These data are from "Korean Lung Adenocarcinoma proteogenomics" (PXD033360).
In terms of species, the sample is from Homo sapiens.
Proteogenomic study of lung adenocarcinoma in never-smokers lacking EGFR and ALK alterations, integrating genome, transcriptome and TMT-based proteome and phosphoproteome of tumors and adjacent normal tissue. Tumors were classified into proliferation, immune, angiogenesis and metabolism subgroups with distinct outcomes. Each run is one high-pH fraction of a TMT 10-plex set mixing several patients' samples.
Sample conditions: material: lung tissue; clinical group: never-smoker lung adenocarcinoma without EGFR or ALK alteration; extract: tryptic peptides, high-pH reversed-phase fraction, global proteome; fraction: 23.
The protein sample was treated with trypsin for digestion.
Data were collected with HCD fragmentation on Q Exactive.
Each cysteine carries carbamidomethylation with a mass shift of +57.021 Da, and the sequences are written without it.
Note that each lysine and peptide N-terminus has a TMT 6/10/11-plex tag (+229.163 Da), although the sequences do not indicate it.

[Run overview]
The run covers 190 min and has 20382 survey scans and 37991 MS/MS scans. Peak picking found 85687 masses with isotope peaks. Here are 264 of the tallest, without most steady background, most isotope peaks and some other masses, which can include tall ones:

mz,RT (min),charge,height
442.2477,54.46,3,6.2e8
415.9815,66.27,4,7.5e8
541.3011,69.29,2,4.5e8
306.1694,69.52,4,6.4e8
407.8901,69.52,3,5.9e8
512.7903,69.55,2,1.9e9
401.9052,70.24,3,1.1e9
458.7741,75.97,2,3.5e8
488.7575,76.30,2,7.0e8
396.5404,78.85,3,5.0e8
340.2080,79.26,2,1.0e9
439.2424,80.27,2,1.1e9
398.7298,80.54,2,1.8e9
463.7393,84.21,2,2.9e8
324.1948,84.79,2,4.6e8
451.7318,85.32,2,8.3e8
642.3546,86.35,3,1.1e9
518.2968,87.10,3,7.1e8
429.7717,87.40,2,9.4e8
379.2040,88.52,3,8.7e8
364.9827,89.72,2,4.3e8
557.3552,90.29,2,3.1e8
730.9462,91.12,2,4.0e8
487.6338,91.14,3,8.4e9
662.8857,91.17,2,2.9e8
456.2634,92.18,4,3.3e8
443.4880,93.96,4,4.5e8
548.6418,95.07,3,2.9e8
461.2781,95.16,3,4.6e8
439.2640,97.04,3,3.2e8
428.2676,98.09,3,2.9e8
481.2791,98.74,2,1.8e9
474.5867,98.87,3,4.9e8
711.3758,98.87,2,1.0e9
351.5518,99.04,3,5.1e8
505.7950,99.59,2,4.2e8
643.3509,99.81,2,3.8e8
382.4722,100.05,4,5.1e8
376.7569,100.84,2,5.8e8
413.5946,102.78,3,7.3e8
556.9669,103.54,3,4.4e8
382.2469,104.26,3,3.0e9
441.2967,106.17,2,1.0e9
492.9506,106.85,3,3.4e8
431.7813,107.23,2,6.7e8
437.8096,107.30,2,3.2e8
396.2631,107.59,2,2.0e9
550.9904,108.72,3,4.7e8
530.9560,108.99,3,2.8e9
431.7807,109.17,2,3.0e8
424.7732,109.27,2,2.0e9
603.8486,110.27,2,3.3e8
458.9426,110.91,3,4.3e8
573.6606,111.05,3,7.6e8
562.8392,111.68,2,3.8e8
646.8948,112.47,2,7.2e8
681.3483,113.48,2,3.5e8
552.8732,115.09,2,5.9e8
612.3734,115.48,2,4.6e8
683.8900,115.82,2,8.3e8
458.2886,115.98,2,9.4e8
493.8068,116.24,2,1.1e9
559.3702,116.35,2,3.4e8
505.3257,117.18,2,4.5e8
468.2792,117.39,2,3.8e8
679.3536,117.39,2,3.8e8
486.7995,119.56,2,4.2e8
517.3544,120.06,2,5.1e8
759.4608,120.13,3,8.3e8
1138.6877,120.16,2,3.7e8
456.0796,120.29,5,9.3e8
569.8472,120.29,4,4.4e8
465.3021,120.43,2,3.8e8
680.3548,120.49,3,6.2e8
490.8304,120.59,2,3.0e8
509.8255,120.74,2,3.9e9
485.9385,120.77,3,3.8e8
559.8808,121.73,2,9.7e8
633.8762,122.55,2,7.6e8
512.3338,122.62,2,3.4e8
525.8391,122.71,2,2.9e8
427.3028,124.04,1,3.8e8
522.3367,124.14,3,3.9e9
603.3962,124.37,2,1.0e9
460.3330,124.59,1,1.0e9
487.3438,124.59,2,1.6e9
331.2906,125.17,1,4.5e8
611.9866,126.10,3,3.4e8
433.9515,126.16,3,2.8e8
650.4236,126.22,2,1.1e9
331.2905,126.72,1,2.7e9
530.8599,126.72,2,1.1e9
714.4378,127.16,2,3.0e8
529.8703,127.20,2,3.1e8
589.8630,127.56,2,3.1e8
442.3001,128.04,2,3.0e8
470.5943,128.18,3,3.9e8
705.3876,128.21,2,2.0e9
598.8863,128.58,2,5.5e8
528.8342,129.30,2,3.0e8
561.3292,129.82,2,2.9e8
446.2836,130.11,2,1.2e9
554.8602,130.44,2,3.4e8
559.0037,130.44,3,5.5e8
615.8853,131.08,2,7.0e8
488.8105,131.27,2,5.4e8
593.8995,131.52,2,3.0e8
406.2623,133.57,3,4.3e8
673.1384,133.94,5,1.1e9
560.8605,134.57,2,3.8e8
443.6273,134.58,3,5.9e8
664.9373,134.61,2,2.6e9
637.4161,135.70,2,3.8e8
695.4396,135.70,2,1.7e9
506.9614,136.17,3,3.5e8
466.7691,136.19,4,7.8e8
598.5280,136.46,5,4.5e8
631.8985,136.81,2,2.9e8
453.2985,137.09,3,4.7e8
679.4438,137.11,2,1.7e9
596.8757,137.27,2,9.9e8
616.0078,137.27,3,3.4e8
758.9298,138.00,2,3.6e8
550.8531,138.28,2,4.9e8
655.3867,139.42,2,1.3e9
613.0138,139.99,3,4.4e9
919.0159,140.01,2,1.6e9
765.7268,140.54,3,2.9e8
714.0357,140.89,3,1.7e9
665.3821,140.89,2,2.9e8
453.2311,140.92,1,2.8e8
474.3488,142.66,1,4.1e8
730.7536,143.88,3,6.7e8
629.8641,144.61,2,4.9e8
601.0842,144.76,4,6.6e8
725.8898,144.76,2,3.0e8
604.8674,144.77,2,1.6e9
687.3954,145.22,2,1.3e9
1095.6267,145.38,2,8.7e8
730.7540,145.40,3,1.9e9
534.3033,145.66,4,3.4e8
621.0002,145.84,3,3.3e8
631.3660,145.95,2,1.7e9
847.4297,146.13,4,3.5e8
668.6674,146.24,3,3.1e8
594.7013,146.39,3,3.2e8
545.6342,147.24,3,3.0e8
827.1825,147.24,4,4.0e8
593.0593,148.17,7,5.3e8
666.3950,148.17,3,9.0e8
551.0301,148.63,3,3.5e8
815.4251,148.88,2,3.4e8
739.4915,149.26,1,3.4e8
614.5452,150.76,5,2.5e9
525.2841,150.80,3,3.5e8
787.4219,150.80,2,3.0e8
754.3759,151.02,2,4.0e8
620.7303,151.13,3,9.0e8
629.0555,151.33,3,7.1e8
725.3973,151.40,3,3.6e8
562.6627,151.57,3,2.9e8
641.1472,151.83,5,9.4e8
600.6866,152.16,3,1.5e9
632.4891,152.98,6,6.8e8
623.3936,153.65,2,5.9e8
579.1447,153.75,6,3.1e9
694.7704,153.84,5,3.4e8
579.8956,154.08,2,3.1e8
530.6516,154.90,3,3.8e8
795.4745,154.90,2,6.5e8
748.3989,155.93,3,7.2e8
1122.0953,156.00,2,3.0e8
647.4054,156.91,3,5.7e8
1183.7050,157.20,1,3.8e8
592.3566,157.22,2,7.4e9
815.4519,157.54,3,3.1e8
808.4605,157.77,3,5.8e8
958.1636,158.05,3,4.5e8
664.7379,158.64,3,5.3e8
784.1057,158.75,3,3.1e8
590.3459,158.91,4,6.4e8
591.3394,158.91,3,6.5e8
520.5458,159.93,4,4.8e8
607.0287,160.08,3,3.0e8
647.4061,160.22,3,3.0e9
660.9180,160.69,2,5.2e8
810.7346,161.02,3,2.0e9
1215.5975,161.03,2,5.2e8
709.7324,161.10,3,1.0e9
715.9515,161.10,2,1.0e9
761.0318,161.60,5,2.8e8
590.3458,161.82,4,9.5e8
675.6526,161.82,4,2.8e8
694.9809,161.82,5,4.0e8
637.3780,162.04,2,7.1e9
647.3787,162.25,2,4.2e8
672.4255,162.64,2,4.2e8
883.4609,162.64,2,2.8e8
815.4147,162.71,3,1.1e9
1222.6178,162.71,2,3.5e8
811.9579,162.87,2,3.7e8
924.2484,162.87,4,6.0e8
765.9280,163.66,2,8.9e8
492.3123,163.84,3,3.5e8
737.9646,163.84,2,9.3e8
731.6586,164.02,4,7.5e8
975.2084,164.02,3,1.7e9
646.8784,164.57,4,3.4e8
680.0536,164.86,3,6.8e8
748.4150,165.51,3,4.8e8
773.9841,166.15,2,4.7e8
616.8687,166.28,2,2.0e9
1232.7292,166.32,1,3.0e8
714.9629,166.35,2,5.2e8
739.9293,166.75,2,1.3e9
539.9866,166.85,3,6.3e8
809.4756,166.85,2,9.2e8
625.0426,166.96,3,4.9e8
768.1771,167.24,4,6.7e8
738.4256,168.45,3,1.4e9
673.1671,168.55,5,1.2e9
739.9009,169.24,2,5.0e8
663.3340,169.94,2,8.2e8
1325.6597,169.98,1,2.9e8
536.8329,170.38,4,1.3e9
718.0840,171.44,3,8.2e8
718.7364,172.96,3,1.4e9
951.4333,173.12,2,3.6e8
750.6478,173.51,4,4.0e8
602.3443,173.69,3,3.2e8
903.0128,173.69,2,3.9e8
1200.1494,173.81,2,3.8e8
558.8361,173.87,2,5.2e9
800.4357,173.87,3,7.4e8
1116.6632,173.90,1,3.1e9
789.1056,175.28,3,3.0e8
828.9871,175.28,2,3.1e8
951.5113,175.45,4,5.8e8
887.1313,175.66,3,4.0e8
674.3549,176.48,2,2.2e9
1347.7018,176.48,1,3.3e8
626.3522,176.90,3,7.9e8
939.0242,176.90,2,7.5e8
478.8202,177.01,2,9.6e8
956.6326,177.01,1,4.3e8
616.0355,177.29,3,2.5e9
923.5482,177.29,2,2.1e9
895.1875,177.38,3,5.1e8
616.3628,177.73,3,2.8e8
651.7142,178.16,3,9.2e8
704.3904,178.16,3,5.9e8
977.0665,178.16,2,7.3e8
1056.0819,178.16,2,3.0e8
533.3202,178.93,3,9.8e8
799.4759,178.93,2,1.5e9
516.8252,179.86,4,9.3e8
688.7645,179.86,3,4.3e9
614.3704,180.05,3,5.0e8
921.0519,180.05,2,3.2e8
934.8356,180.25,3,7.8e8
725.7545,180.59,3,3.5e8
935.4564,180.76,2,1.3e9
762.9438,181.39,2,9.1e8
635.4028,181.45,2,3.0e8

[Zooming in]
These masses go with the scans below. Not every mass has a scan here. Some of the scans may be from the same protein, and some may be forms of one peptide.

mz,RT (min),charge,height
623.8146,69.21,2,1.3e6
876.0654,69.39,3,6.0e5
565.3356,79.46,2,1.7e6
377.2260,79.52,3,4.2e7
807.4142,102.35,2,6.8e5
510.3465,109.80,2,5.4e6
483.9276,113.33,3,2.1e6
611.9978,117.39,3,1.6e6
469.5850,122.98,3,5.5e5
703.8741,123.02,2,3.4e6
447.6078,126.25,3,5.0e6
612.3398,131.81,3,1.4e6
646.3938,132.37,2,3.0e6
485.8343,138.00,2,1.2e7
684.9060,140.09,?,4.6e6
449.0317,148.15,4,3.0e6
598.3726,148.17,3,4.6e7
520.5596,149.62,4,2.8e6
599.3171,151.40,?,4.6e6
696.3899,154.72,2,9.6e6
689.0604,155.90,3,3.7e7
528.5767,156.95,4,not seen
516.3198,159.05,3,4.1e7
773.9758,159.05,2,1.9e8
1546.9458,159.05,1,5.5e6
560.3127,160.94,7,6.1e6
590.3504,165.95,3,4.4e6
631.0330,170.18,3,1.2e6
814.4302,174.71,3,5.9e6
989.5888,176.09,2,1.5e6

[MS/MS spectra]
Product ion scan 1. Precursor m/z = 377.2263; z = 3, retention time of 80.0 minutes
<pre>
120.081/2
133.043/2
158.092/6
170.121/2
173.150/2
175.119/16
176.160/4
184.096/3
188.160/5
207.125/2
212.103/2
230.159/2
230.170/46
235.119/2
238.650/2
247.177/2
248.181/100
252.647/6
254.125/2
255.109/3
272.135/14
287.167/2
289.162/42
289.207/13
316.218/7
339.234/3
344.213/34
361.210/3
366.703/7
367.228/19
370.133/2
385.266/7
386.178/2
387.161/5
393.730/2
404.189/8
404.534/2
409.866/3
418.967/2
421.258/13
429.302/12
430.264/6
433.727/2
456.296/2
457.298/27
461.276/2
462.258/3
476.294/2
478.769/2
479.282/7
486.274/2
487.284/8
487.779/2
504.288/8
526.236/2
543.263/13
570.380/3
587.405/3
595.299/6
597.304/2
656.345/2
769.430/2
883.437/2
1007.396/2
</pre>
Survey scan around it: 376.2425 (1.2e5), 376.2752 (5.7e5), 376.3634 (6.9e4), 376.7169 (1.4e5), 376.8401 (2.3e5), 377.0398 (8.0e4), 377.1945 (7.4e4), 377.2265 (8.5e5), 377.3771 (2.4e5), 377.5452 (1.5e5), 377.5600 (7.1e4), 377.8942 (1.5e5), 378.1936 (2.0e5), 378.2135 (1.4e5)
Assignment: NLIRDNR
Confidence in the match: confident
Source protein: T-complex protein 1 subunit epsilon (CCT5, P48643)
Interpreted peaks: 230.17 -> intact tag; 289.16 -> y2; 344.21 -> b1; 457.30 -> b2; 175.12 -> y1; 272.14 -> y2-NH3; 421.26 -> b5 2+; 543.26 -> y4-NH3; 429.30 -> a2; 404.19 -> y3; 316.22 -> a1; 158.09 -> y1-NH3; 387.16 -> y3-NH3; 570.38 -> b3; 769.43 -> y6-NH3; 393.73 -> y6 2+; 656.35 -> y5-NH3; 386.18 -> y3-H2O

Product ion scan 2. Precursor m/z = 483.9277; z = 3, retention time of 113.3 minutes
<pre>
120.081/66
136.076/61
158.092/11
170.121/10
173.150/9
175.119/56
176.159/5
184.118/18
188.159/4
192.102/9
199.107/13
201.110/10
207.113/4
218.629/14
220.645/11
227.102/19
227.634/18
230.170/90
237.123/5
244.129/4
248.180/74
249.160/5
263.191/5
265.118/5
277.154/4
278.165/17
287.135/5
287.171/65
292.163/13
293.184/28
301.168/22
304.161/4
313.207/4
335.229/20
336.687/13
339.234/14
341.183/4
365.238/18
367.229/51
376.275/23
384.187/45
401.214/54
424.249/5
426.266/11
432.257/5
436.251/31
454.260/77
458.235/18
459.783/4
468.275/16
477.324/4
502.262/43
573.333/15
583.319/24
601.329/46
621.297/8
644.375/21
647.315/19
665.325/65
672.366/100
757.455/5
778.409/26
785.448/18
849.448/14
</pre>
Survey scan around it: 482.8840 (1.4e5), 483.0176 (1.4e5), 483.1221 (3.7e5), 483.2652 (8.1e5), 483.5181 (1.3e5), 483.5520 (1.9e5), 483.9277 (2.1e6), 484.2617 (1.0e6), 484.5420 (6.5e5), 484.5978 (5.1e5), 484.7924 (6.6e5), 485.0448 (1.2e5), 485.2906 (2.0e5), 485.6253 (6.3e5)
Assignment: HSFALYTPER
Confidence in the match: confident
Source protein: Tectonin beta-propeller repeat-containing protein 1 (TECPR1, Q7Z6L1)
Interpreted peaks: 672.37 -> b4; 230.17 -> intact tag; 454.26 -> b2; 120.08 -> Imm-F; 665.33 -> y5; 136.08 -> Imm-Y; 175.12 -> y1; 401.21 -> y3; 367.23 -> b1; 601.33 -> b3; 384.19 -> y3-NH3; 502.26 -> y4; 436.25 -> b2-H2O; 778.41 -> y6; 583.32 -> b3-H2O; 301.17 -> b3 2+; 644.38 -> a4; 647.32 -> y5-H2O; 227.10 -> int. PE; 785.45 -> b5; 184.12 -> b1 2+; 227.63 -> b2 2+; 573.33 -> a3; 339.23 -> a1; 218.63 -> b2-H2O 2+; 849.45 -> y7; 336.69 -> b4 2+; 292.16 -> b3-H2O 2+; 199.11 -> int. TP; 158.09 -> y1-NH3; 426.27 -> a2; 201.11 -> y3 2+; 249.16 -> int. LY-CO; 237.12 -> int. YT-CO; 287.14 -> y2-NH3; 265.12 -> int. YT; 757.46 -> a5; 304.16 -> y2; 277.15 -> int. LY

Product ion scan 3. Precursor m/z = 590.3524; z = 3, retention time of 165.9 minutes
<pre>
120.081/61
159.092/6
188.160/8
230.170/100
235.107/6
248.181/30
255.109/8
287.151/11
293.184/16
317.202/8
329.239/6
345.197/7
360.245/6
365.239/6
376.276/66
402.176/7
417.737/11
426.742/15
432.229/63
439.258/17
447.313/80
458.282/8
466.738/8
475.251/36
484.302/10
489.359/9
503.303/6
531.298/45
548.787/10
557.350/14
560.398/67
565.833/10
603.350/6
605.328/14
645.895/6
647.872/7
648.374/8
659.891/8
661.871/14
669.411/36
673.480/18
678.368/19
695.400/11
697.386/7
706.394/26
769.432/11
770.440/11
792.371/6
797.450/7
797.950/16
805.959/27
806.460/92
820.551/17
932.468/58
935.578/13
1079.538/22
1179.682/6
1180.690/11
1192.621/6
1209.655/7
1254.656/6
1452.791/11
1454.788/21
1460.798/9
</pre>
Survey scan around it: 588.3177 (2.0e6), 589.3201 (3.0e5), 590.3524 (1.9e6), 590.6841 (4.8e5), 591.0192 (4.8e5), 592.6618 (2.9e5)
Assignment: SDVFRDFLLAK
Confidence in the match: confident
Source protein: Signal-induced proliferation-associated 1-like protein 3 (SIPA1L3, O60292)
Interpreted peaks: 230.17 -> intact tag; 447.31 -> y2; 560.40 -> y3; 376.28 -> y1; 432.23 -> b2; 120.08 -> Imm-F; 932.47 -> b6-NH3; 531.30 -> b3; 475.25 -> b6 2+; 669.41 -> y9 2+; 1079.54 -> b7-NH3; 678.37 -> b4; 673.48 -> y4; 820.55 -> y5; 605.33 -> b8 2+; 661.87 -> b9 2+; 935.58 -> y6; 417.74 -> b5 2+; 548.79 -> b7 2+; 466.74 -> b6-NH3 2+; 317.20 -> b1; 697.39 -> b10 2+; 1209.66 -> b8; 1192.62 -> b8-NH3; 503.30 -> a3

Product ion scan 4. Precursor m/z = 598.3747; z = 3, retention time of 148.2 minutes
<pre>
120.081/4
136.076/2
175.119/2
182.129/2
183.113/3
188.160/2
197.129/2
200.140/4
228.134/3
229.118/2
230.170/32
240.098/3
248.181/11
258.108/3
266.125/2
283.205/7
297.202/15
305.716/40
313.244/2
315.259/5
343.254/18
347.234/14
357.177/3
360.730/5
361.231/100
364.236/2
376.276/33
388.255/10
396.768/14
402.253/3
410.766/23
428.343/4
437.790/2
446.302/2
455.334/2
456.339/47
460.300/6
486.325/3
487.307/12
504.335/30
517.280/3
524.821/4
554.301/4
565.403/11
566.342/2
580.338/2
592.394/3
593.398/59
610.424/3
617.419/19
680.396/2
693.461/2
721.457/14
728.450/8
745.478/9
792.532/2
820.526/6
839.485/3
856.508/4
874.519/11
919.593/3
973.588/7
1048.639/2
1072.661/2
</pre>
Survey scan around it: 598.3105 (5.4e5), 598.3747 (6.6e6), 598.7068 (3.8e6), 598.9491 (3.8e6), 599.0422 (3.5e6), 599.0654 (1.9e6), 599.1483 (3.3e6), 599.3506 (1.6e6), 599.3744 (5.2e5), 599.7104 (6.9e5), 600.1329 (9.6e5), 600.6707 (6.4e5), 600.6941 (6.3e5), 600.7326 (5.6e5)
Assignment: LLHQVVEQLQK
Confidence in the match: confident
Source protein: DNA polymerase beta (POLB, P06746)
Interpreted peaks: 361.23 -> b4 2+; 593.40 -> b3; 456.34 -> b2; 376.28 -> y1; 230.17 -> intact tag; 504.34 -> y2; 410.77 -> b5 2+; 617.42 -> y3; 343.25 -> b1; 297.20 -> b3 2+; 721.46 -> b4; 487.31 -> y2-NH3; 874.52 -> y5; 565.40 -> a3; 745.48 -> y4; 728.45 -> y4-NH3; 973.59 -> y6; 820.53 -> b5; 460.30 -> b6 2+; 315.26 -> a1; 428.34 -> a2; 524.82 -> b7 2+; 200.14 -> int. QV-CO; 856.51 -> y5-H2O; 258.11 -> int. EQ; 240.10 -> int. EQ-H2O; 486.33 -> y2-H2O; 919.59 -> b6; 228.13 -> int. QV; 402.25 -> b5-NH3 2+; 357.18 -> int. VEQ; 580.34 -> b8-NH3 2+; 266.13 -> int. HQ; 693.46 -> a4; 1048.64 -> b7; 792.53 -> a5; 229.12 -> int. VE; 1072.66 -> y7

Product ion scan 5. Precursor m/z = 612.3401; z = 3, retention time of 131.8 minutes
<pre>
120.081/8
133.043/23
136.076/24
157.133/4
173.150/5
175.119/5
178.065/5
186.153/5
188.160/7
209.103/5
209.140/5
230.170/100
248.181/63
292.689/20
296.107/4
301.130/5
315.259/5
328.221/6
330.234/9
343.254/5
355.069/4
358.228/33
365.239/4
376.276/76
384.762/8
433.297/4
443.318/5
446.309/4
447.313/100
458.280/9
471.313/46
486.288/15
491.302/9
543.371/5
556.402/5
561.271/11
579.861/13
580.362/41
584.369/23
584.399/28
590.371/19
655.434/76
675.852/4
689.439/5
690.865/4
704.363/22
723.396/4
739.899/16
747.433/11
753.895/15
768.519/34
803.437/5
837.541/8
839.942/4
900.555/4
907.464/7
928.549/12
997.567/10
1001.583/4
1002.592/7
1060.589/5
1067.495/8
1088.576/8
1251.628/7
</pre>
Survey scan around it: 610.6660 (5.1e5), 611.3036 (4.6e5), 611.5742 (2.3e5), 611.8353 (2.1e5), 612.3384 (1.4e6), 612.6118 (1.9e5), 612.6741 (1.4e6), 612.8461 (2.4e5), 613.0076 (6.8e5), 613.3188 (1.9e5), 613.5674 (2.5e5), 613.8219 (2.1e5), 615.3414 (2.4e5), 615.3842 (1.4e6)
Assignment: QLIALCCYHAK
Confidence in the match: confident
Source protein: Histone acetyltransferase p300 (EP300, Q09472) (or a close relative)
Interpreted peaks: 230.17 -> intact tag; 447.31 -> y2; 376.28 -> y1; 655.43 -> b4; 471.31 -> b2; 768.52 -> b5; 358.23 -> b1; 584.40 -> b3; 136.08 -> Imm-Y; 133.04 -> Imm-C(cam); 584.37 -> y3; 292.69 -> y3 2+; 928.55 -> b6; 747.43 -> y4; 330.23 -> a1; 1067.50 -> y6; 1088.58 -> b7; 907.46 -> y5; 443.32 -> a2; 301.13 -> int. YH; 209.10 -> int. HA; 1060.59 -> a7; 556.40 -> a3; 900.56 -> a6

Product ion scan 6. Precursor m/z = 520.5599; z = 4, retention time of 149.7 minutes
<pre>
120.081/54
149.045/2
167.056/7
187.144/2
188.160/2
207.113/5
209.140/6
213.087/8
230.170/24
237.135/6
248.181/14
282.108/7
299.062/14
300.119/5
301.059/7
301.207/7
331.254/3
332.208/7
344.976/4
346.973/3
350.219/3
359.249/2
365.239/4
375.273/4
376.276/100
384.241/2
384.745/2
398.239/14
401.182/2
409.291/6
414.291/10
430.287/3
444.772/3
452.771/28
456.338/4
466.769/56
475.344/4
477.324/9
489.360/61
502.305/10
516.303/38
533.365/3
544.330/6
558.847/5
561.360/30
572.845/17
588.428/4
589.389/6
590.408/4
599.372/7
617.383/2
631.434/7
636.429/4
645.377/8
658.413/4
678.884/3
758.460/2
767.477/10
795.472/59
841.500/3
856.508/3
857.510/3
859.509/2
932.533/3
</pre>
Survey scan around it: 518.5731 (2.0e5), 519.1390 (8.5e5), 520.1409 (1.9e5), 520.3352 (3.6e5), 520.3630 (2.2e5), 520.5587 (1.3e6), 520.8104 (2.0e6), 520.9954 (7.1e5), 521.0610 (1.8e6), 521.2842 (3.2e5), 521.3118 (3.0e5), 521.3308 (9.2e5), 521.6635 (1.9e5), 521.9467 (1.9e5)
Assignment: ALFPHHVIPDSFLK
Confidence in the match: confident
Source protein: Cap-specific mRNA (nucleoside-2'-O-)-methyltransferase 2 (CMTR2, Q8IYT2)
Interpreted peaks: 376.28 -> y1; 489.36 -> y2; 795.47 -> b5; 466.77 -> b6 2+; 120.08 -> Imm-F; 516.30 -> b7 2+; 561.36 -> b3; 230.17 -> intact tag; 572.85 -> b8 2+; 398.24 -> b5 2+; 414.29 -> b2; 767.48 -> a5; 213.09 -> int. PD; 301.21 -> b1; 282.11 -> int. PDS-H2O; 237.14 -> int. HV; 209.14 -> int. HV-CO; 300.12 -> int. PDS; 658.41 -> b4; 636.43 -> y3; 533.37 -> a3; 350.22 -> int. HVI; 932.53 -> b6; 678.88 -> b10 2+; 359.25 -> y1-NH3

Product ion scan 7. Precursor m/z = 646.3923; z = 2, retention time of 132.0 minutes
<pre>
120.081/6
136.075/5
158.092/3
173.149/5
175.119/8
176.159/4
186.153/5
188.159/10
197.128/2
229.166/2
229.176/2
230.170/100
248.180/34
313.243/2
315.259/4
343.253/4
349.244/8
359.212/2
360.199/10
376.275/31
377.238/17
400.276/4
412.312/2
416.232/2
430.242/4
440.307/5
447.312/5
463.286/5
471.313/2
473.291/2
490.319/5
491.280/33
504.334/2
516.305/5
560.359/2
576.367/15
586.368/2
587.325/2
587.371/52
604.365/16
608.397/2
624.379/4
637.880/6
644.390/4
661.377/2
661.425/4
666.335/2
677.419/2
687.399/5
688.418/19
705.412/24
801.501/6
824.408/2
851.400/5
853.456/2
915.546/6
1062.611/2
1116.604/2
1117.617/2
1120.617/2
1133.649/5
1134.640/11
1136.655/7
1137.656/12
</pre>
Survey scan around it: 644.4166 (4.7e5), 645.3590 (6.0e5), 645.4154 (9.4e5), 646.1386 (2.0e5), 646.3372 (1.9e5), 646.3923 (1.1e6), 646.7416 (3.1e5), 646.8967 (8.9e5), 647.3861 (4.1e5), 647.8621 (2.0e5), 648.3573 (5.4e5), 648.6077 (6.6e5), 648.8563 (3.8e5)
Assignment: FNITPNK
Confidence in the match: confident
Source protein: Nuclear receptor coactivator 7 (NCOA7, Q8NI08)
Interpreted peaks: 230.17 -> intact tag; 587.37 -> y3; 491.28 -> b2; 376.28 -> y1; 705.41 -> b4; 688.42 -> y4; 377.24 -> b1; 604.37 -> b3; 576.37 -> a3; 349.24 -> a1; 120.08 -> Imm-F; 915.55 -> y6; 801.50 -> y5; 637.88 -> precursor-NH3 2+; 463.29 -> a2; 490.32 -> y2; 687.40 -> b4-H2O; 677.42 -> a4; 473.29 -> y2-NH3

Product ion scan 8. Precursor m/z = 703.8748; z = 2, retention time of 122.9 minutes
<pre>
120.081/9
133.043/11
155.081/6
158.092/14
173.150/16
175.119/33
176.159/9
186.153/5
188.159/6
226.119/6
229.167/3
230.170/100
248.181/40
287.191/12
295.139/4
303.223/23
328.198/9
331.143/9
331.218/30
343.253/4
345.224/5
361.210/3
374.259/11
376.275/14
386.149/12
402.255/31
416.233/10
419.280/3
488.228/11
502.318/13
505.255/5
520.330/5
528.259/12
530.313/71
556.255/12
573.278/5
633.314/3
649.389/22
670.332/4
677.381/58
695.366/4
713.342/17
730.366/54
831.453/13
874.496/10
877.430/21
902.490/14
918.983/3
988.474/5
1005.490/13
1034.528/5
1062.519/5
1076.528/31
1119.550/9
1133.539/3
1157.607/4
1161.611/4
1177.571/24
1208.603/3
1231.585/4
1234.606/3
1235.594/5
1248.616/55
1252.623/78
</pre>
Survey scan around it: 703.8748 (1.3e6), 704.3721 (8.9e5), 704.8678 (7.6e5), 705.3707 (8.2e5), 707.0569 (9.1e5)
Assignment: TAQFPGACGLR
Confidence in the match: confident
Source protein: TAR DNA-binding protein 43 (TARDBP, Q13148)
Interpreted peaks: 230.17 -> intact tag; 530.31 -> b3; 677.38 -> b4; 730.37 -> y7; 175.12 -> y1; 402.26 -> b2; 1076.53 -> y10; 331.22 -> b1; 303.22 -> a1; 649.39 -> a4; 877.43 -> y8; 713.34 -> y7-NH3; 902.49 -> b7; 158.09 -> y1-NH3; 831.45 -> b6; 1005.49 -> y9; 502.32 -> a3; 556.26 -> int. PGACGL; 386.15 -> int. PGAC; 133.04 -> Imm-C(cam); 374.26 -> a2; 488.23 -> y4-NH3; 874.50 -> a7; 120.08 -> Imm-F; 1119.55 -> b9; 328.20 -> y3-NH3; 331.14 -> int. CGL; 226.12 -> int. PGA; 155.08 -> int. PG; 1062.52 -> b8; 345.22 -> y3; 505.26 -> y4; 988.47 -> y9-NH3; 1034.53 -> a8; 695.37 -> precursor-NH3 2+; 633.31 -> y6

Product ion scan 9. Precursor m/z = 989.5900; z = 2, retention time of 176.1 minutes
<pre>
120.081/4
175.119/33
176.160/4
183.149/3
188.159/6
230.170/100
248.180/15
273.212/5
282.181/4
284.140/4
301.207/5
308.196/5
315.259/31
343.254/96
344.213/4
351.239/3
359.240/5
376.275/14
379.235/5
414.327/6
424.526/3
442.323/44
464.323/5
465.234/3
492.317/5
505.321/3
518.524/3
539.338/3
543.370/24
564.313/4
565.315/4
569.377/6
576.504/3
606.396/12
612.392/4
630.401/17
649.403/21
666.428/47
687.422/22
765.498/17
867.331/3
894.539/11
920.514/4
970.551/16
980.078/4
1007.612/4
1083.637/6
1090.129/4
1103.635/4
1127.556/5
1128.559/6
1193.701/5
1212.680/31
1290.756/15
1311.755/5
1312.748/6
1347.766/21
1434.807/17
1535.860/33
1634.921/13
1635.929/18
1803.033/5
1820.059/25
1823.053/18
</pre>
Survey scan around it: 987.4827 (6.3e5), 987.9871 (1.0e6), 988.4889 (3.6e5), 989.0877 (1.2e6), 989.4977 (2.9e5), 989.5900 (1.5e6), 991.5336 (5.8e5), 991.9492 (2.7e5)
Assignment: LVTSGPWLEVPPIALR with an M+1 precursor
Confidence in the match: confident
Source protein: Tectonin beta-propeller repeat-containing protein 1 (TECPR1, Q7Z6L1)
Interpreted peaks: 230.17 -> intact tag; 343.25 -> b1; 666.43 -> y6; 442.32 -> b2; 175.12 -> y1; 1535.86 -> y14; 1212.68 -> b9; 315.26 -> a1; 543.37 -> b3; 687.42 -> b5; 649.40 -> y6-NH3; 1347.77 -> y12; 1635.93 -> y15 iso1; 630.40 -> b4; 1434.81 -> y13; 765.50 -> y7; 970.55 -> b7; 1290.76 -> y11; 1634.92 -> y15; 894.54 -> y8; 1312.75 -> b10 iso1; 1083.64 -> b8; 569.38 -> y5; 414.33 -> a2; 359.24 -> y3; 492.32 -> int. PPIAL; 1311.76 -> b10; 379.24 -> int. PPIA; 308.20 -> int. PPI; 1193.70 -> y10; 282.18 -> int. PIA; 284.14 -> int. PW; 980.08 -> precursor-H2O 2+; 612.39 -> b4-H2O

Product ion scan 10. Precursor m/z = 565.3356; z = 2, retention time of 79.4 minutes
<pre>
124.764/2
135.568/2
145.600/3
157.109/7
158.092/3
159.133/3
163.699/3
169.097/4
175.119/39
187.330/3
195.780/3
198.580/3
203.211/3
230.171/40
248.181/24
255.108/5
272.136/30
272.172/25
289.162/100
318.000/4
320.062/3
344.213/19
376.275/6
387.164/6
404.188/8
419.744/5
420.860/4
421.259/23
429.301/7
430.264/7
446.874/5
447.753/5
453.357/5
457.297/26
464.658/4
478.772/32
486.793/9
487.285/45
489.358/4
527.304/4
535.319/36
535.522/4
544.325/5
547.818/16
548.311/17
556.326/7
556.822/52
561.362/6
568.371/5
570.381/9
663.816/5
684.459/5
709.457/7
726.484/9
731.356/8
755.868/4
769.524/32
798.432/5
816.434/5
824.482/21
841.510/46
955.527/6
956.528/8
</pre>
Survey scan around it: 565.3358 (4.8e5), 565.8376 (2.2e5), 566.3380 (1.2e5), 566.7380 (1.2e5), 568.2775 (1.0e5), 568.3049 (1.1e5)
Same neutral mass as scan 1, in a different charge state. Recurring here: that scan's b1, b2, b3, b5 2+, y1, y2 and y3.
Assignment: NLIRDNR
Confidence in the match: confident
Source protein: T-complex protein 1 subunit epsilon (CCT5, P48643)
Interpreted peaks: 289.16 -> y2; 556.82 -> precursor-NH3 2+; 841.51 -> b5; 230.17 -> intact tag; 175.12 -> y1; 272.14 -> y2-NH3; 457.30 -> b2; 421.26 -> b5 2+; 824.48 -> b5-NH3; 344.21 -> b1; 570.38 -> b3; 726.48 -> b4; 404.19 -> y3; 709.46 -> b4-NH3; 556.33 -> precursor-H2O 2+; 157.11 -> y1-H2O; 429.30 -> a2; 387.16 -> y3-NH3; 158.09 -> y1-NH3

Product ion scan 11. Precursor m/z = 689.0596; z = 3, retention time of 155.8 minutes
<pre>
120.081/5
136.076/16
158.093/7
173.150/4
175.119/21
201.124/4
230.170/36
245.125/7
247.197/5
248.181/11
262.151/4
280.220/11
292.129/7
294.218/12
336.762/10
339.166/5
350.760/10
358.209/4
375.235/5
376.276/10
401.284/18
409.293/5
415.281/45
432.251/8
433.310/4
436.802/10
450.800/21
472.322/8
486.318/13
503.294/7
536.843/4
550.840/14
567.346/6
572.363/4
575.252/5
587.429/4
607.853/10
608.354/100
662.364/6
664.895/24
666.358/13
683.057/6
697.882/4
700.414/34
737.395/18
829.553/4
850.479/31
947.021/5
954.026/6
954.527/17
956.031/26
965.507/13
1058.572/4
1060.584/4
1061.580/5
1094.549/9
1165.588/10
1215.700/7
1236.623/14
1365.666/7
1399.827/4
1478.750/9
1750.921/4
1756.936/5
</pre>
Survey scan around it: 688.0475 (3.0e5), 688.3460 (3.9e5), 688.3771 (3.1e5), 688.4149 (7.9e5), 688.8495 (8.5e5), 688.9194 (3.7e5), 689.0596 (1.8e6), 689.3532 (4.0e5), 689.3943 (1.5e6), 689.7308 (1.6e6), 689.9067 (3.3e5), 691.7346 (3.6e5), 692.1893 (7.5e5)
Assignment: KLEAAEDIAYQLSR
Confidence in the match: confident
Source protein: Prohibitin 1 (PHB1, P35232)
Interpreted peaks: 608.35 -> b7 2+; 415.28 -> b3 2+; 230.17 -> intact tag; 700.41 -> b9 2+; 850.48 -> y7; 664.90 -> b8 2+; 175.12 -> y1; 450.80 -> b4 2+; 737.40 -> y6; 136.08 -> Imm-Y; 550.84 -> b6 2+; 1236.62 -> y11; 965.51 -> y8; 666.36 -> y5; 486.32 -> b5 2+; 294.22 -> b1 2+; 1165.59 -> y10; 350.76 -> b2 2+; 1478.75 -> y13; 1094.55 -> y9; 503.29 -> y4; 1365.67 -> y12; 292.13 -> int. YQ; 1215.70 -> b7; 158.09 -> y1-NH3; 245.13 -> y2-NH3; 683.06 -> precursor-H2O 3+; 375.24 -> y3; 829.55 -> b3; 587.43 -> b1; 358.21 -> y3-NH3; 262.15 -> y2; 1399.83 -> b9; 201.12 -> int. LS

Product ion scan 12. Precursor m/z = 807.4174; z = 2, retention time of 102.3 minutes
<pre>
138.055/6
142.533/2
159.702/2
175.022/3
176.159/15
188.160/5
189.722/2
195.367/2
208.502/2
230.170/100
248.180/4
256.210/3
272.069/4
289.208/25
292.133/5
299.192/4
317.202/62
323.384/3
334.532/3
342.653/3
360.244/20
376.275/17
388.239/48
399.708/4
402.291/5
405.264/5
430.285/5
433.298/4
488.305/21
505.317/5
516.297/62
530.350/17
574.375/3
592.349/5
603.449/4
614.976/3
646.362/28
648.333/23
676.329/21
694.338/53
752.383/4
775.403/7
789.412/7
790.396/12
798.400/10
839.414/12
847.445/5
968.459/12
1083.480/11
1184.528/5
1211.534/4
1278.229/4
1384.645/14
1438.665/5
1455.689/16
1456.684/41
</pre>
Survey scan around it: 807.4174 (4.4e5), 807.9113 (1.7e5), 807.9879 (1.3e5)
Assignment: SLTDESCSEK
Confidence in the match: probable
Source protein: Melanophilin (MLPH, Q9BV36)
Interpreted peaks: 230.17 -> intact tag; 317.20 -> b1; 646.36 -> b4; 289.21 -> a1; 376.28 -> y1; 839.41 -> y5; 968.46 -> y6; 1083.48 -> y7; 798.40 -> precursor-H2O 2+; 775.40 -> b5; 430.29 -> b2; 505.32 -> y2; 1184.53 -> y8; 592.35 -> y3; 402.29 -> a2; 752.38 -> y4

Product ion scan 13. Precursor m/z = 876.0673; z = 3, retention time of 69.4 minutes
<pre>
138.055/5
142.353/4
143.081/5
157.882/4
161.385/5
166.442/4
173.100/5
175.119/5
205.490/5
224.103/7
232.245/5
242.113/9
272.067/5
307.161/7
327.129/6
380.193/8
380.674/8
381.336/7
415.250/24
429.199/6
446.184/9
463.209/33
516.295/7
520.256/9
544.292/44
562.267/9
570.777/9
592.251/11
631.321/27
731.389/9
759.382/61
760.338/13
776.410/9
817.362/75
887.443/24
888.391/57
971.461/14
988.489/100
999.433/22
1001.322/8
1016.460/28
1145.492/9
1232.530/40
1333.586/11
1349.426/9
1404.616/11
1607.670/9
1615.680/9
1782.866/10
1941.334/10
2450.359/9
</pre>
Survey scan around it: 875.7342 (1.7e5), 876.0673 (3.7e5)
Assignment: GQESQQM(+15.99)STATSEQAGPAEQCR
Confidence in the match: probable
Source protein: Transcription regulator protein BACH1 (BACH1, O14867)
Interpreted peaks: 817.36 -> y7; 759.38 -> b5; 888.39 -> y8; 544.29 -> b3; 1232.53 -> y11; 463.21 -> y3; 1016.46 -> y9; 631.32 -> b4; 415.25 -> b2; 887.44 -> b6; 999.43 -> y9-NH3; 760.34 -> y6; 592.25 -> y4; 1404.62 -> y13; 1333.59 -> y12; 1145.49 -> y10; 731.39 -> a5; 446.18 -> y3-NH3; 380.67 -> y6 2+; 516.30 -> a3; 175.12 -> y1

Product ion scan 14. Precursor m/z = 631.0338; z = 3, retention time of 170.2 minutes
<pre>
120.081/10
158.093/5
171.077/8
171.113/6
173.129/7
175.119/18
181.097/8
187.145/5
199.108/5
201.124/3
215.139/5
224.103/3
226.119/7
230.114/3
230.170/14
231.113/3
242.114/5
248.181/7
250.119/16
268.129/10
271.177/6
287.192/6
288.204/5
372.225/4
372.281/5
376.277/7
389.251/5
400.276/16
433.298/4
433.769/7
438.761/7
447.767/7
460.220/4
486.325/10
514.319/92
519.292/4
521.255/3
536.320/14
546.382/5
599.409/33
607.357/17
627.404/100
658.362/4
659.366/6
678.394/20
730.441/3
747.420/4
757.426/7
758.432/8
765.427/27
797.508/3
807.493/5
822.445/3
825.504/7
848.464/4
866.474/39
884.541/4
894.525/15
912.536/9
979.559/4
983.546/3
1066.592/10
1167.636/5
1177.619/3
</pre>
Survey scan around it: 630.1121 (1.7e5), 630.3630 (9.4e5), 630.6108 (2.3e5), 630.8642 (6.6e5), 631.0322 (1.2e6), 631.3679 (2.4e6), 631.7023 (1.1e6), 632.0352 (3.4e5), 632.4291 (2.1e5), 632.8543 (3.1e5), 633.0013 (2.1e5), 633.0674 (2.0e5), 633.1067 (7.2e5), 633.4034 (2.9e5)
Assignment: GLNLPTSITSAAFTLR
Confidence in the match: confident
Source protein: AT-rich interactive domain-containing protein 3A (ARID3A, Q99856) (or a close relative)
Interpreted peaks: 627.40 -> b4; 514.32 -> b3; 866.47 -> y8; 599.41 -> a4; 765.43 -> y7; 678.39 -> y6; 175.12 -> y1; 607.36 -> y5; 400.28 -> b2; 894.53 -> b7-H2O; 230.17 -> intact tag; 536.32 -> y4; 486.33 -> a3; 1066.59 -> y10; 120.08 -> Imm-F; 912.54 -> b7; 181.10 -> int. PT-H2O; 825.50 -> b6; 173.13 -> int. SI-CO; 287.19 -> b1; 271.18 -> y2-NH3; 171.11 -> int. PT-CO; 158.09 -> y1-NH3; 187.15 -> int. IT-CO; 215.14 -> int. IT; 372.28 -> a2; 807.49 -> b6-H2O; 199.11 -> int. PT; 389.25 -> y3; 288.20 -> y2; 1167.64 -> y11; 519.29 -> y4-NH3; 372.23 -> y3-NH3; 884.54 -> a7; 979.56 -> y9; 848.46 -> y8-H2O; 747.42 -> y7-H2O; 201.12 -> int. SI; 797.51 -> a6; 230.11 -> int. SAA

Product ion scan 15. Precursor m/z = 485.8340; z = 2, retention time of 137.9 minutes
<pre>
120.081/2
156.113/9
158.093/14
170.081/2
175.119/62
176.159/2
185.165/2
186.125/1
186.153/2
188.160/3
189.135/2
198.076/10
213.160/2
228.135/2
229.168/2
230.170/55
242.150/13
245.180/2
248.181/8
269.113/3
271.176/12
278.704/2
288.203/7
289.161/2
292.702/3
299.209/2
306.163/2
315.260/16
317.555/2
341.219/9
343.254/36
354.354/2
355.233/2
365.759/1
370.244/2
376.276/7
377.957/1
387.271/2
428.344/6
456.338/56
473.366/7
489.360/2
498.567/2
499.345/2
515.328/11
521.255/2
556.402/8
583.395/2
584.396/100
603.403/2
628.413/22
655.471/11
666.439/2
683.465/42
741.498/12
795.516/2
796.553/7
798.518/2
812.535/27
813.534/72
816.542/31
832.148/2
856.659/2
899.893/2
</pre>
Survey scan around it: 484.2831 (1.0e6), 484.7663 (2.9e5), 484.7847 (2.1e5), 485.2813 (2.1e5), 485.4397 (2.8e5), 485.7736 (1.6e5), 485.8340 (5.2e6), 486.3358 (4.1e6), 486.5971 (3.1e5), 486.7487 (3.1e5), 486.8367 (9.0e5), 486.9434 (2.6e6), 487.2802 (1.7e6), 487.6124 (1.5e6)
Assignment: LLAGVLR
Confidence in the match: unlikely
Lower-ranked matches: LIAGVIR (unlikely)
These differ only by I and L, which have the same mass.
Source protein: Mitochondrial transcription rescue factor 1 (MTRES1, Q9P0P8) (or a close relative), if the peptide is right
Interpreted peaks, assuming the first: 584.40 -> b4; 175.12 -> y1; 456.34 -> b2; 230.17 -> intact tag; 683.47 -> b5; 343.25 -> b1; 628.41 -> y6; 315.26 -> a1; 158.09 -> y1-NH3; 242.15 -> int. LAG; 271.18 -> y2-NH3; 655.47 -> a5; 515.33 -> y5; 341.22 -> int. LAGV; 556.40 -> a4; 288.20 -> y2; 796.55 -> b6; 428.34 -> a2; 228.14 -> int. AGV; 387.27 -> y3; 370.24 -> y3-NH3; 213.16 -> int. VL; 185.17 -> int. VL-CO

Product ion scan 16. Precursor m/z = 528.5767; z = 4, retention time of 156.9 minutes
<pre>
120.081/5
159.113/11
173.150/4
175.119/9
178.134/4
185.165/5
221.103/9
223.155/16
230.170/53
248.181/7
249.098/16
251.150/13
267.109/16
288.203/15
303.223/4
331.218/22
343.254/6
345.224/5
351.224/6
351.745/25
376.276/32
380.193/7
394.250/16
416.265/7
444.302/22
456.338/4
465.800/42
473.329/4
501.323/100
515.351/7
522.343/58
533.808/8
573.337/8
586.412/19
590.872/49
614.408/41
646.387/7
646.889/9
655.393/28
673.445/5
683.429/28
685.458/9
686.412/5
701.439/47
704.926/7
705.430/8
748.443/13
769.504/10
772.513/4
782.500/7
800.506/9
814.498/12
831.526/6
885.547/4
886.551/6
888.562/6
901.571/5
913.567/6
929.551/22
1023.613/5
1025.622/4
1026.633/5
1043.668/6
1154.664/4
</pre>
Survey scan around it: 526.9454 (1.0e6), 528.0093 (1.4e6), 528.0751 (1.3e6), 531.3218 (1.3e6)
Assignment: TLGISVEHLVEGLRK with an M+2 precursor
Confidence in the match: confident
Source protein: Secretoglobin family 3A member 2 (SCGB3A2, Q96PL1)
Interpreted peaks: 501.32 -> b3; 522.34 -> y7 2+; 230.17 -> intact tag; 590.87 -> y8 2+; 701.44 -> b5; 465.80 -> y6 2+; 614.41 -> b4; 376.28 -> y1; 655.39 -> y9 2+; 683.43 -> b5-H2O; 351.75 -> y4 2+; 444.30 -> b2; 331.22 -> b1; 929.55 -> b7; 586.41 -> a4; 249.10 -> int. EH-H2O; 267.11 -> int. EH; 223.16 -> int. HL-CO; 394.25 -> y8 3+; 251.15 -> int. HL; 748.44 -> y11 2+; 814.50 -> y5-NH3; 646.89 -> y9-H2O 2+ iso1; 685.46 -> y4-NH3; 800.51 -> b6; 533.81 -> b8 2+; 705.43 -> y10 2+ iso1; 380.19 -> int. EHL; 646.39 -> y9-H2O 2+; 782.50 -> b6-H2O; 416.27 -> y5 2+; 515.35 -> y2-NH3; 704.93 -> y10 2+; 913.57 -> y6-NH3; 1043.67 -> y7; 831.53 -> y5; 673.45 -> a5; 473.33 -> a3; 303.22 -> a1; 772.51 -> a6

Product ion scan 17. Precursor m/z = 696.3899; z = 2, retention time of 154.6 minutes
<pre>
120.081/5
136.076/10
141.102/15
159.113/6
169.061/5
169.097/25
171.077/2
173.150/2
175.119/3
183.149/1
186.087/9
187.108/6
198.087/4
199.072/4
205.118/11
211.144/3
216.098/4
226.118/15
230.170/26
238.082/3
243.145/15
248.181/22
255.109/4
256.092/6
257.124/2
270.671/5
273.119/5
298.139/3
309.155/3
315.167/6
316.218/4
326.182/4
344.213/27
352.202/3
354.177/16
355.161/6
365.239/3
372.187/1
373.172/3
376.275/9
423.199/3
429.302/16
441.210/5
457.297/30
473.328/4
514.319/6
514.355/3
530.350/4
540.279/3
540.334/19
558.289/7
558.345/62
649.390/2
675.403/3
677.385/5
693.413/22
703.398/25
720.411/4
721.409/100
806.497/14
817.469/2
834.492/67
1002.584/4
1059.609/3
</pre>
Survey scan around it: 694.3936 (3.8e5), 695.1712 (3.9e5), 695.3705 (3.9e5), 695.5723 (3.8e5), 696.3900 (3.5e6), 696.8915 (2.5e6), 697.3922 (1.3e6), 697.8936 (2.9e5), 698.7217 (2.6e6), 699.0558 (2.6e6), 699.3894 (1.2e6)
Assignment: NITYLPAGQSV
Confidence in the match: confident
Source protein: Prohibitin 1 (PHB1, P35232)
Interpreted peaks: 721.41 -> b4; 834.49 -> b5; 558.35 -> b3; 457.30 -> b2; 344.21 -> b1; 230.17 -> intact tag; 703.40 -> b4-H2O; 169.10 -> int. PA; 693.41 -> a4; 540.33 -> b3-H2O; 354.18 -> int. PAGQ; 429.30 -> a2; 141.10 -> int. PA-CO; 226.12 -> int. PAG; 806.50 -> a5; 205.12 -> y2; 136.08 -> Imm-Y; 186.09 -> int. GQ; 558.29 -> y6; 315.17 -> y3-H2O; 187.11 -> y2-H2O; 273.12 -> int. GQS; 441.21 -> int. PAGQS; 1002.58 -> b7; 530.35 -> a3; 255.11 -> int. GQS-H2O; 316.22 -> a1; 198.09 -> int. QS-H2O; 216.10 -> int. QS; 373.17 -> y4-NH3; 211.14 -> int. LP; 540.28 -> y6-H2O; 1059.61 -> b8; 257.12 -> int. AGQ; 817.47 -> b5-NH3; 372.19 -> y4-H2O; 183.15 -> int. LP-CO

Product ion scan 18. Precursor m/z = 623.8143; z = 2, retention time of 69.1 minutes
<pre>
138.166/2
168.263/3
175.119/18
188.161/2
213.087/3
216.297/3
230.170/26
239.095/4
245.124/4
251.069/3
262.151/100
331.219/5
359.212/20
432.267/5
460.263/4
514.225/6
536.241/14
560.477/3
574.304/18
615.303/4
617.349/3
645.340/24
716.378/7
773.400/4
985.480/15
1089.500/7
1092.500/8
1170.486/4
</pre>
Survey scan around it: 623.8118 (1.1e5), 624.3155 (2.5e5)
Assignment: ETNAAGPDSR
Confidence in the match: confident
Source protein: Selenocysteine insertion sequence-binding protein 2-like (SECISBP2L, Q93073)
Interpreted peaks: 262.15 -> y2; 230.17 -> intact tag; 645.34 -> b4; 359.21 -> b1; 175.12 -> y1; 574.30 -> b3; 985.48 -> b8; 716.38 -> b5; 514.23 -> y5-NH3; 432.27 -> a2; 331.22 -> a1; 245.12 -> y2-NH3; 615.30 -> precursor-NH3 2+; 773.40 -> b6; 460.26 -> b2; 617.35 -> a4; 213.09 -> int. PD

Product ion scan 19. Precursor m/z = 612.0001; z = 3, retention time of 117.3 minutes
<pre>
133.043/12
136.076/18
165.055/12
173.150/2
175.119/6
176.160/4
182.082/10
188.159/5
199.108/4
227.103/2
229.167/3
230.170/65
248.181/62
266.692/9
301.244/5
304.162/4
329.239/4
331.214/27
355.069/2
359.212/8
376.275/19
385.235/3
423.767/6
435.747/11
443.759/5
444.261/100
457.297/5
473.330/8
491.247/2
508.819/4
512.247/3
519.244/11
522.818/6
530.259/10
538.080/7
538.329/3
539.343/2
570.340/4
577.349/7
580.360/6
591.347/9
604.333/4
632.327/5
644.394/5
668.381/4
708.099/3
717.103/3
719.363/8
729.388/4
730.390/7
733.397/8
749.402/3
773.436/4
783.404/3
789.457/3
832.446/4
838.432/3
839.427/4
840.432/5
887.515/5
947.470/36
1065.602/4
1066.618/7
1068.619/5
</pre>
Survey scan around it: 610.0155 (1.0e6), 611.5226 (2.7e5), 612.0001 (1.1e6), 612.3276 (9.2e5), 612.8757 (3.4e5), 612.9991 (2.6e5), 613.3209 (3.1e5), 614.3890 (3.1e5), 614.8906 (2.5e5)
Assignment: ECLSLDPEERK
Confidence in the match: confident
Source protein: Nuclear receptor coactivator 7 (NCOA7, Q8NI08)
Interpreted peaks: 444.26 -> y5 2+; 230.17 -> intact tag; 947.47 -> b6; 331.21 -> y3 2+; 376.28 -> y1; 133.04 -> Imm-C(cam); 435.75 -> y5-NH3 2+; 519.24 -> b2; 266.69 -> y2 2+; 359.21 -> b1; 719.36 -> b4; 644.39 -> y3-NH3; 887.52 -> y5; 632.33 -> b3; 729.39 -> y10-H2O 2+; 832.45 -> b5; 604.33 -> a3; 199.11 -> int. PE-CO; 773.44 -> y4-NH3; 512.25 -> int. PEER; 227.10 -> int. PE; 491.25 -> a2

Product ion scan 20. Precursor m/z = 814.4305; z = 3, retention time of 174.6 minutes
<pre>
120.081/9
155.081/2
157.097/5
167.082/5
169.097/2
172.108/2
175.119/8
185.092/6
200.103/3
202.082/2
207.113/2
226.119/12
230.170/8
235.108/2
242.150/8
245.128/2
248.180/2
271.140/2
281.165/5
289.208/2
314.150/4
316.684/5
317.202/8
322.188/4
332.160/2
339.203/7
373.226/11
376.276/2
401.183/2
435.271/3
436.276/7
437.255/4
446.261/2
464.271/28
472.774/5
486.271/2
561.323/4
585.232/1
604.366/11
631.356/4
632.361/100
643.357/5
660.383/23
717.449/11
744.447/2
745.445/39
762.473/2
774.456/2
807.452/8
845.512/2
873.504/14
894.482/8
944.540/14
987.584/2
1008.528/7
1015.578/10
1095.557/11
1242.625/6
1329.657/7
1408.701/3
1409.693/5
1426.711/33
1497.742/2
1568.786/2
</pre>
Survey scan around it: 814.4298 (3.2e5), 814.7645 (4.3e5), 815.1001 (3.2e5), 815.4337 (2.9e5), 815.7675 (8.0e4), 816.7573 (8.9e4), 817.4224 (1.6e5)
Assignment: SFPAIQAAPSFSNSFPQIFR
Confidence in the match: confident
Source protein: Tryptophan--tRNA ligase, cytoplasmic (WARS1, P23381)
Interpreted peaks: 632.36 -> b4; 745.45 -> b5; 1426.71 -> y12; 464.27 -> b2; 660.38 -> y5; 873.50 -> b6; 944.54 -> b7; 226.12 -> int. PQ; 717.45 -> a5; 1095.56 -> y9; 604.37 -> a4; 1015.58 -> b8; 120.08 -> Imm-F; 242.15 -> int. IQ; 230.17 -> intact tag; 807.45 -> y6; 175.12 -> y1; 317.20 -> b1; 894.48 -> y7; 1329.66 -> y11; 1008.53 -> y8; 339.20 -> int. PQI; 436.28 -> a2; 1242.63 -> y10; 185.09 -> int. PS; 167.08 -> int. PS-H2O; 643.36 -> y5-NH3; 1409.69 -> y12-NH3; 157.10 -> int. PS-CO; 561.32 -> b3; 314.15 -> int. PSF-H2O; 322.19 -> y2; 200.10 -> int. QA; 1408.70 -> y12-H2O; 435.27 -> y3; 207.11 -> int. SF-CO; 845.51 -> a6; 271.14 -> int. QAA; 172.11 -> int. QA-CO; 987.58 -> a8; 332.16 -> int. PSF; 169.10 -> int. PA; 289.21 -> a1; 245.13 -> int. FP; 446.26 -> b2-H2O; 486.27 -> int. FPQI; 1568.79 -> y14; 235.11 -> int. SF; 202.08 -> int. SN; 1497.74 -> y13

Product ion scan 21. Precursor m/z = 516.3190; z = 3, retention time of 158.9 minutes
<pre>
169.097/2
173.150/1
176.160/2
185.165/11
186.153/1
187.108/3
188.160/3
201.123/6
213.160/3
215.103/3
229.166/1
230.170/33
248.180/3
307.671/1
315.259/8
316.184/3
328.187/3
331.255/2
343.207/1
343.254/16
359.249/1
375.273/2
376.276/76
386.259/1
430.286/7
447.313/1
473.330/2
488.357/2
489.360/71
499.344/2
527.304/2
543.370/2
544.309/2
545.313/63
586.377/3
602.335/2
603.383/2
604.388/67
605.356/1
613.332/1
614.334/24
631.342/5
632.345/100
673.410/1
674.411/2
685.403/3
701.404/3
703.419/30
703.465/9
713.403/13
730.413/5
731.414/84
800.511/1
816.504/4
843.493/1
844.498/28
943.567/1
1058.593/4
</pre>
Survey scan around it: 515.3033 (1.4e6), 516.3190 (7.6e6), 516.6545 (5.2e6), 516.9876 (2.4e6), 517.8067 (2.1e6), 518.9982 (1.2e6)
Assignment: ISDSVLVDIK
Confidence in the match: confident
Source protein: T-complex protein 1 subunit epsilon (CCT5, P48643)
Interpreted peaks: 632.35 -> b4; 731.41 -> b5; 376.28 -> y1; 489.36 -> y2; 604.39 -> y3; 545.31 -> b3; 230.17 -> intact tag; 703.42 -> a5; 844.50 -> b6; 614.33 -> b4-H2O; 343.25 -> b1; 713.40 -> b5-H2O; 185.17 -> int. VL-CO; 315.26 -> a1; 430.29 -> b2; 816.50 -> a6; 1058.59 -> b8; 328.19 -> int. LVD; 213.16 -> int. VL; 215.10 -> int. VD; 586.38 -> y3-H2O; 187.11 -> int. SV; 169.10 -> int. SV-H2O; 527.30 -> b3-H2O; 943.57 -> b7; 359.25 -> y1-NH3

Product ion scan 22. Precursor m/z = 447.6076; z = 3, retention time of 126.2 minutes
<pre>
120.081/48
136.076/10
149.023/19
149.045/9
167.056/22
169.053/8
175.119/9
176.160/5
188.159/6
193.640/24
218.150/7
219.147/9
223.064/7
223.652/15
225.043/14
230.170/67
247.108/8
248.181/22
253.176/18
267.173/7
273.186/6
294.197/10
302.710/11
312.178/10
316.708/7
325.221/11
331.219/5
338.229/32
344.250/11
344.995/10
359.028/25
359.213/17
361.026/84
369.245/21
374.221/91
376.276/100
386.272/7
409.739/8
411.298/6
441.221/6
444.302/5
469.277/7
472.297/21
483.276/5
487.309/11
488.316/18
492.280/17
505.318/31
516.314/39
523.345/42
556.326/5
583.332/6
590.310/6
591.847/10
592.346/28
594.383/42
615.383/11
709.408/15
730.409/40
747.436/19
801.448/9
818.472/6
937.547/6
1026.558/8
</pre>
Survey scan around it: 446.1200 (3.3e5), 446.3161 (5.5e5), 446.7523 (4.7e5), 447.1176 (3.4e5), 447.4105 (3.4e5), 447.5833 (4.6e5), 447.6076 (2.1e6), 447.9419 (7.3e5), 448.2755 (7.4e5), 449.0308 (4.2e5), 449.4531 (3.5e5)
Assignment: RFVDAFK
Confidence in the match: confident
Source protein: Glycoprotein-N-acetylgalactosamine 3-beta-galactosyltransferase 1 (C1GALT1, Q9NS00)
Interpreted peaks: 376.28 -> y1; 374.22 -> b4 2+; 230.17 -> intact tag; 120.08 -> Imm-F; 594.38 -> y3; 523.35 -> y2; 730.41 -> b4-NH3; 516.31 -> b2-NH3; 193.64 -> b1 2+; 747.44 -> b4; 709.41 -> y4; 615.38 -> b3-NH3; 801.45 -> b5-NH3; 409.74 -> b5 2+; 267.17 -> b2 2+; 316.71 -> b3 2+; 386.27 -> b1; 818.47 -> b5; 483.28 -> b6 2+

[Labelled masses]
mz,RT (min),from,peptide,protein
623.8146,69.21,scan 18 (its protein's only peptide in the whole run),ETNAAGPDSR,SECISBP2L (rests on one peptide)
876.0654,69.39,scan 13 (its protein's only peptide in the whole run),GQESQQM(+15.99)STATSEQAGPAEQCR,BACH1 (rests on one peptide)
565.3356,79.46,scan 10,NLIRDNR,CCT5
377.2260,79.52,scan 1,NLIRDNR,CCT5
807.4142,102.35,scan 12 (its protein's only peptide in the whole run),SLTDESCSEK,MLPH (rests on one peptide)
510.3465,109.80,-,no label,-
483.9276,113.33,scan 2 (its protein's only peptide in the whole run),HSFALYTPER,TECPR1 (rests on one peptide)
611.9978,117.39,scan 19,ECLSLDPEERK,NCOA7
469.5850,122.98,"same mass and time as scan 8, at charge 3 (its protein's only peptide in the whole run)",TAQFPGACGLR,TARDBP (rests on one peptide)
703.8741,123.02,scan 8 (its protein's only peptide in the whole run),TAQFPGACGLR,TARDBP (rests on one peptide)
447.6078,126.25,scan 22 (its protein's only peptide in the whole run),RFVDAFK,C1GALT1 (rests on one peptide)
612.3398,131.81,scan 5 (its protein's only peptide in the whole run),QLIALCCYHAK,EP300 (or a close relative) (rests on one peptide)
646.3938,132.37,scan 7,FNITPNK,NCOA7
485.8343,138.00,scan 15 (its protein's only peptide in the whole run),LLAGVLR (only a guess),"MTRES1 (or a close relative), if the peptide is right (rests on one peptide)"
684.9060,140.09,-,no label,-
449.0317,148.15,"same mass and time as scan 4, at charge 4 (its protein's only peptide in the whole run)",LLHQVVEQLQK,POLB (rests on one peptide)
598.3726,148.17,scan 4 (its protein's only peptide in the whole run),LLHQVVEQLQK,POLB (rests on one peptide)
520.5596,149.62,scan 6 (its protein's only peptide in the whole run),ALFPHHVIPDSFLK,CMTR2 (rests on one peptide)
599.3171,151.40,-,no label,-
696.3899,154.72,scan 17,NITYLPAGQSV,PHB1
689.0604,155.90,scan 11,KLEAAEDIAYQLSR,PHB1
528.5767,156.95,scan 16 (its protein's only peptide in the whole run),TLGISVEHLVEGLRK with an M+2 precursor,SCGB3A2 (rests on one peptide)
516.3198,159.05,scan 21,ISDSVLVDIK,CCT5
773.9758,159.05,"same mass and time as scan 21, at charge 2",ISDSVLVDIK,CCT5
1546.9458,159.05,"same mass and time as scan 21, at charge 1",ISDSVLVDIK,CCT5
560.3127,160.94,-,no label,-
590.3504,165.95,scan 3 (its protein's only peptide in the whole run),SDVFRDFLLAK,SIPA1L3 (rests on one peptide)
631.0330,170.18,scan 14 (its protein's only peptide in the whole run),GLNLPTSITSAAFTLR,ARID3A (or a close relative) (rests on one peptide)
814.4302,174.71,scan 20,SFPAIQAAPSFSNSFPQIFR,WARS1
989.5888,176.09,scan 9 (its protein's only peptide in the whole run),LVTSGPWLEVPPIALR with an M+1 precursor,TECPR1 (rests on one peptide)

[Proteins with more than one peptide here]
- Scans 1, 10 and 21: 2 peptides of T-complex protein 1 subunit epsilon (CCT5, P48643). These scans cover residues 151-160 and 411-417 of its 541 residues.
- Scans 2 and 9: 2 peptides of Tectonin beta-propeller repeat-containing protein 1 (TECPR1, Q7Z6L1). These scans cover residues 679-688 and 920-935 of its 1165 residues.
- Scans 7 and 19: 2 peptides of Nuclear receptor coactivator 7 (NCOA7, Q8NI08). These scans cover residues 131-137 and 438-448 of its 942 residues.
- Scans 11 and 17: 2 peptides of Prohibitin 1 (PHB1, P35232). These scans cover residues 240-253 and 256-266 of its 272 residues.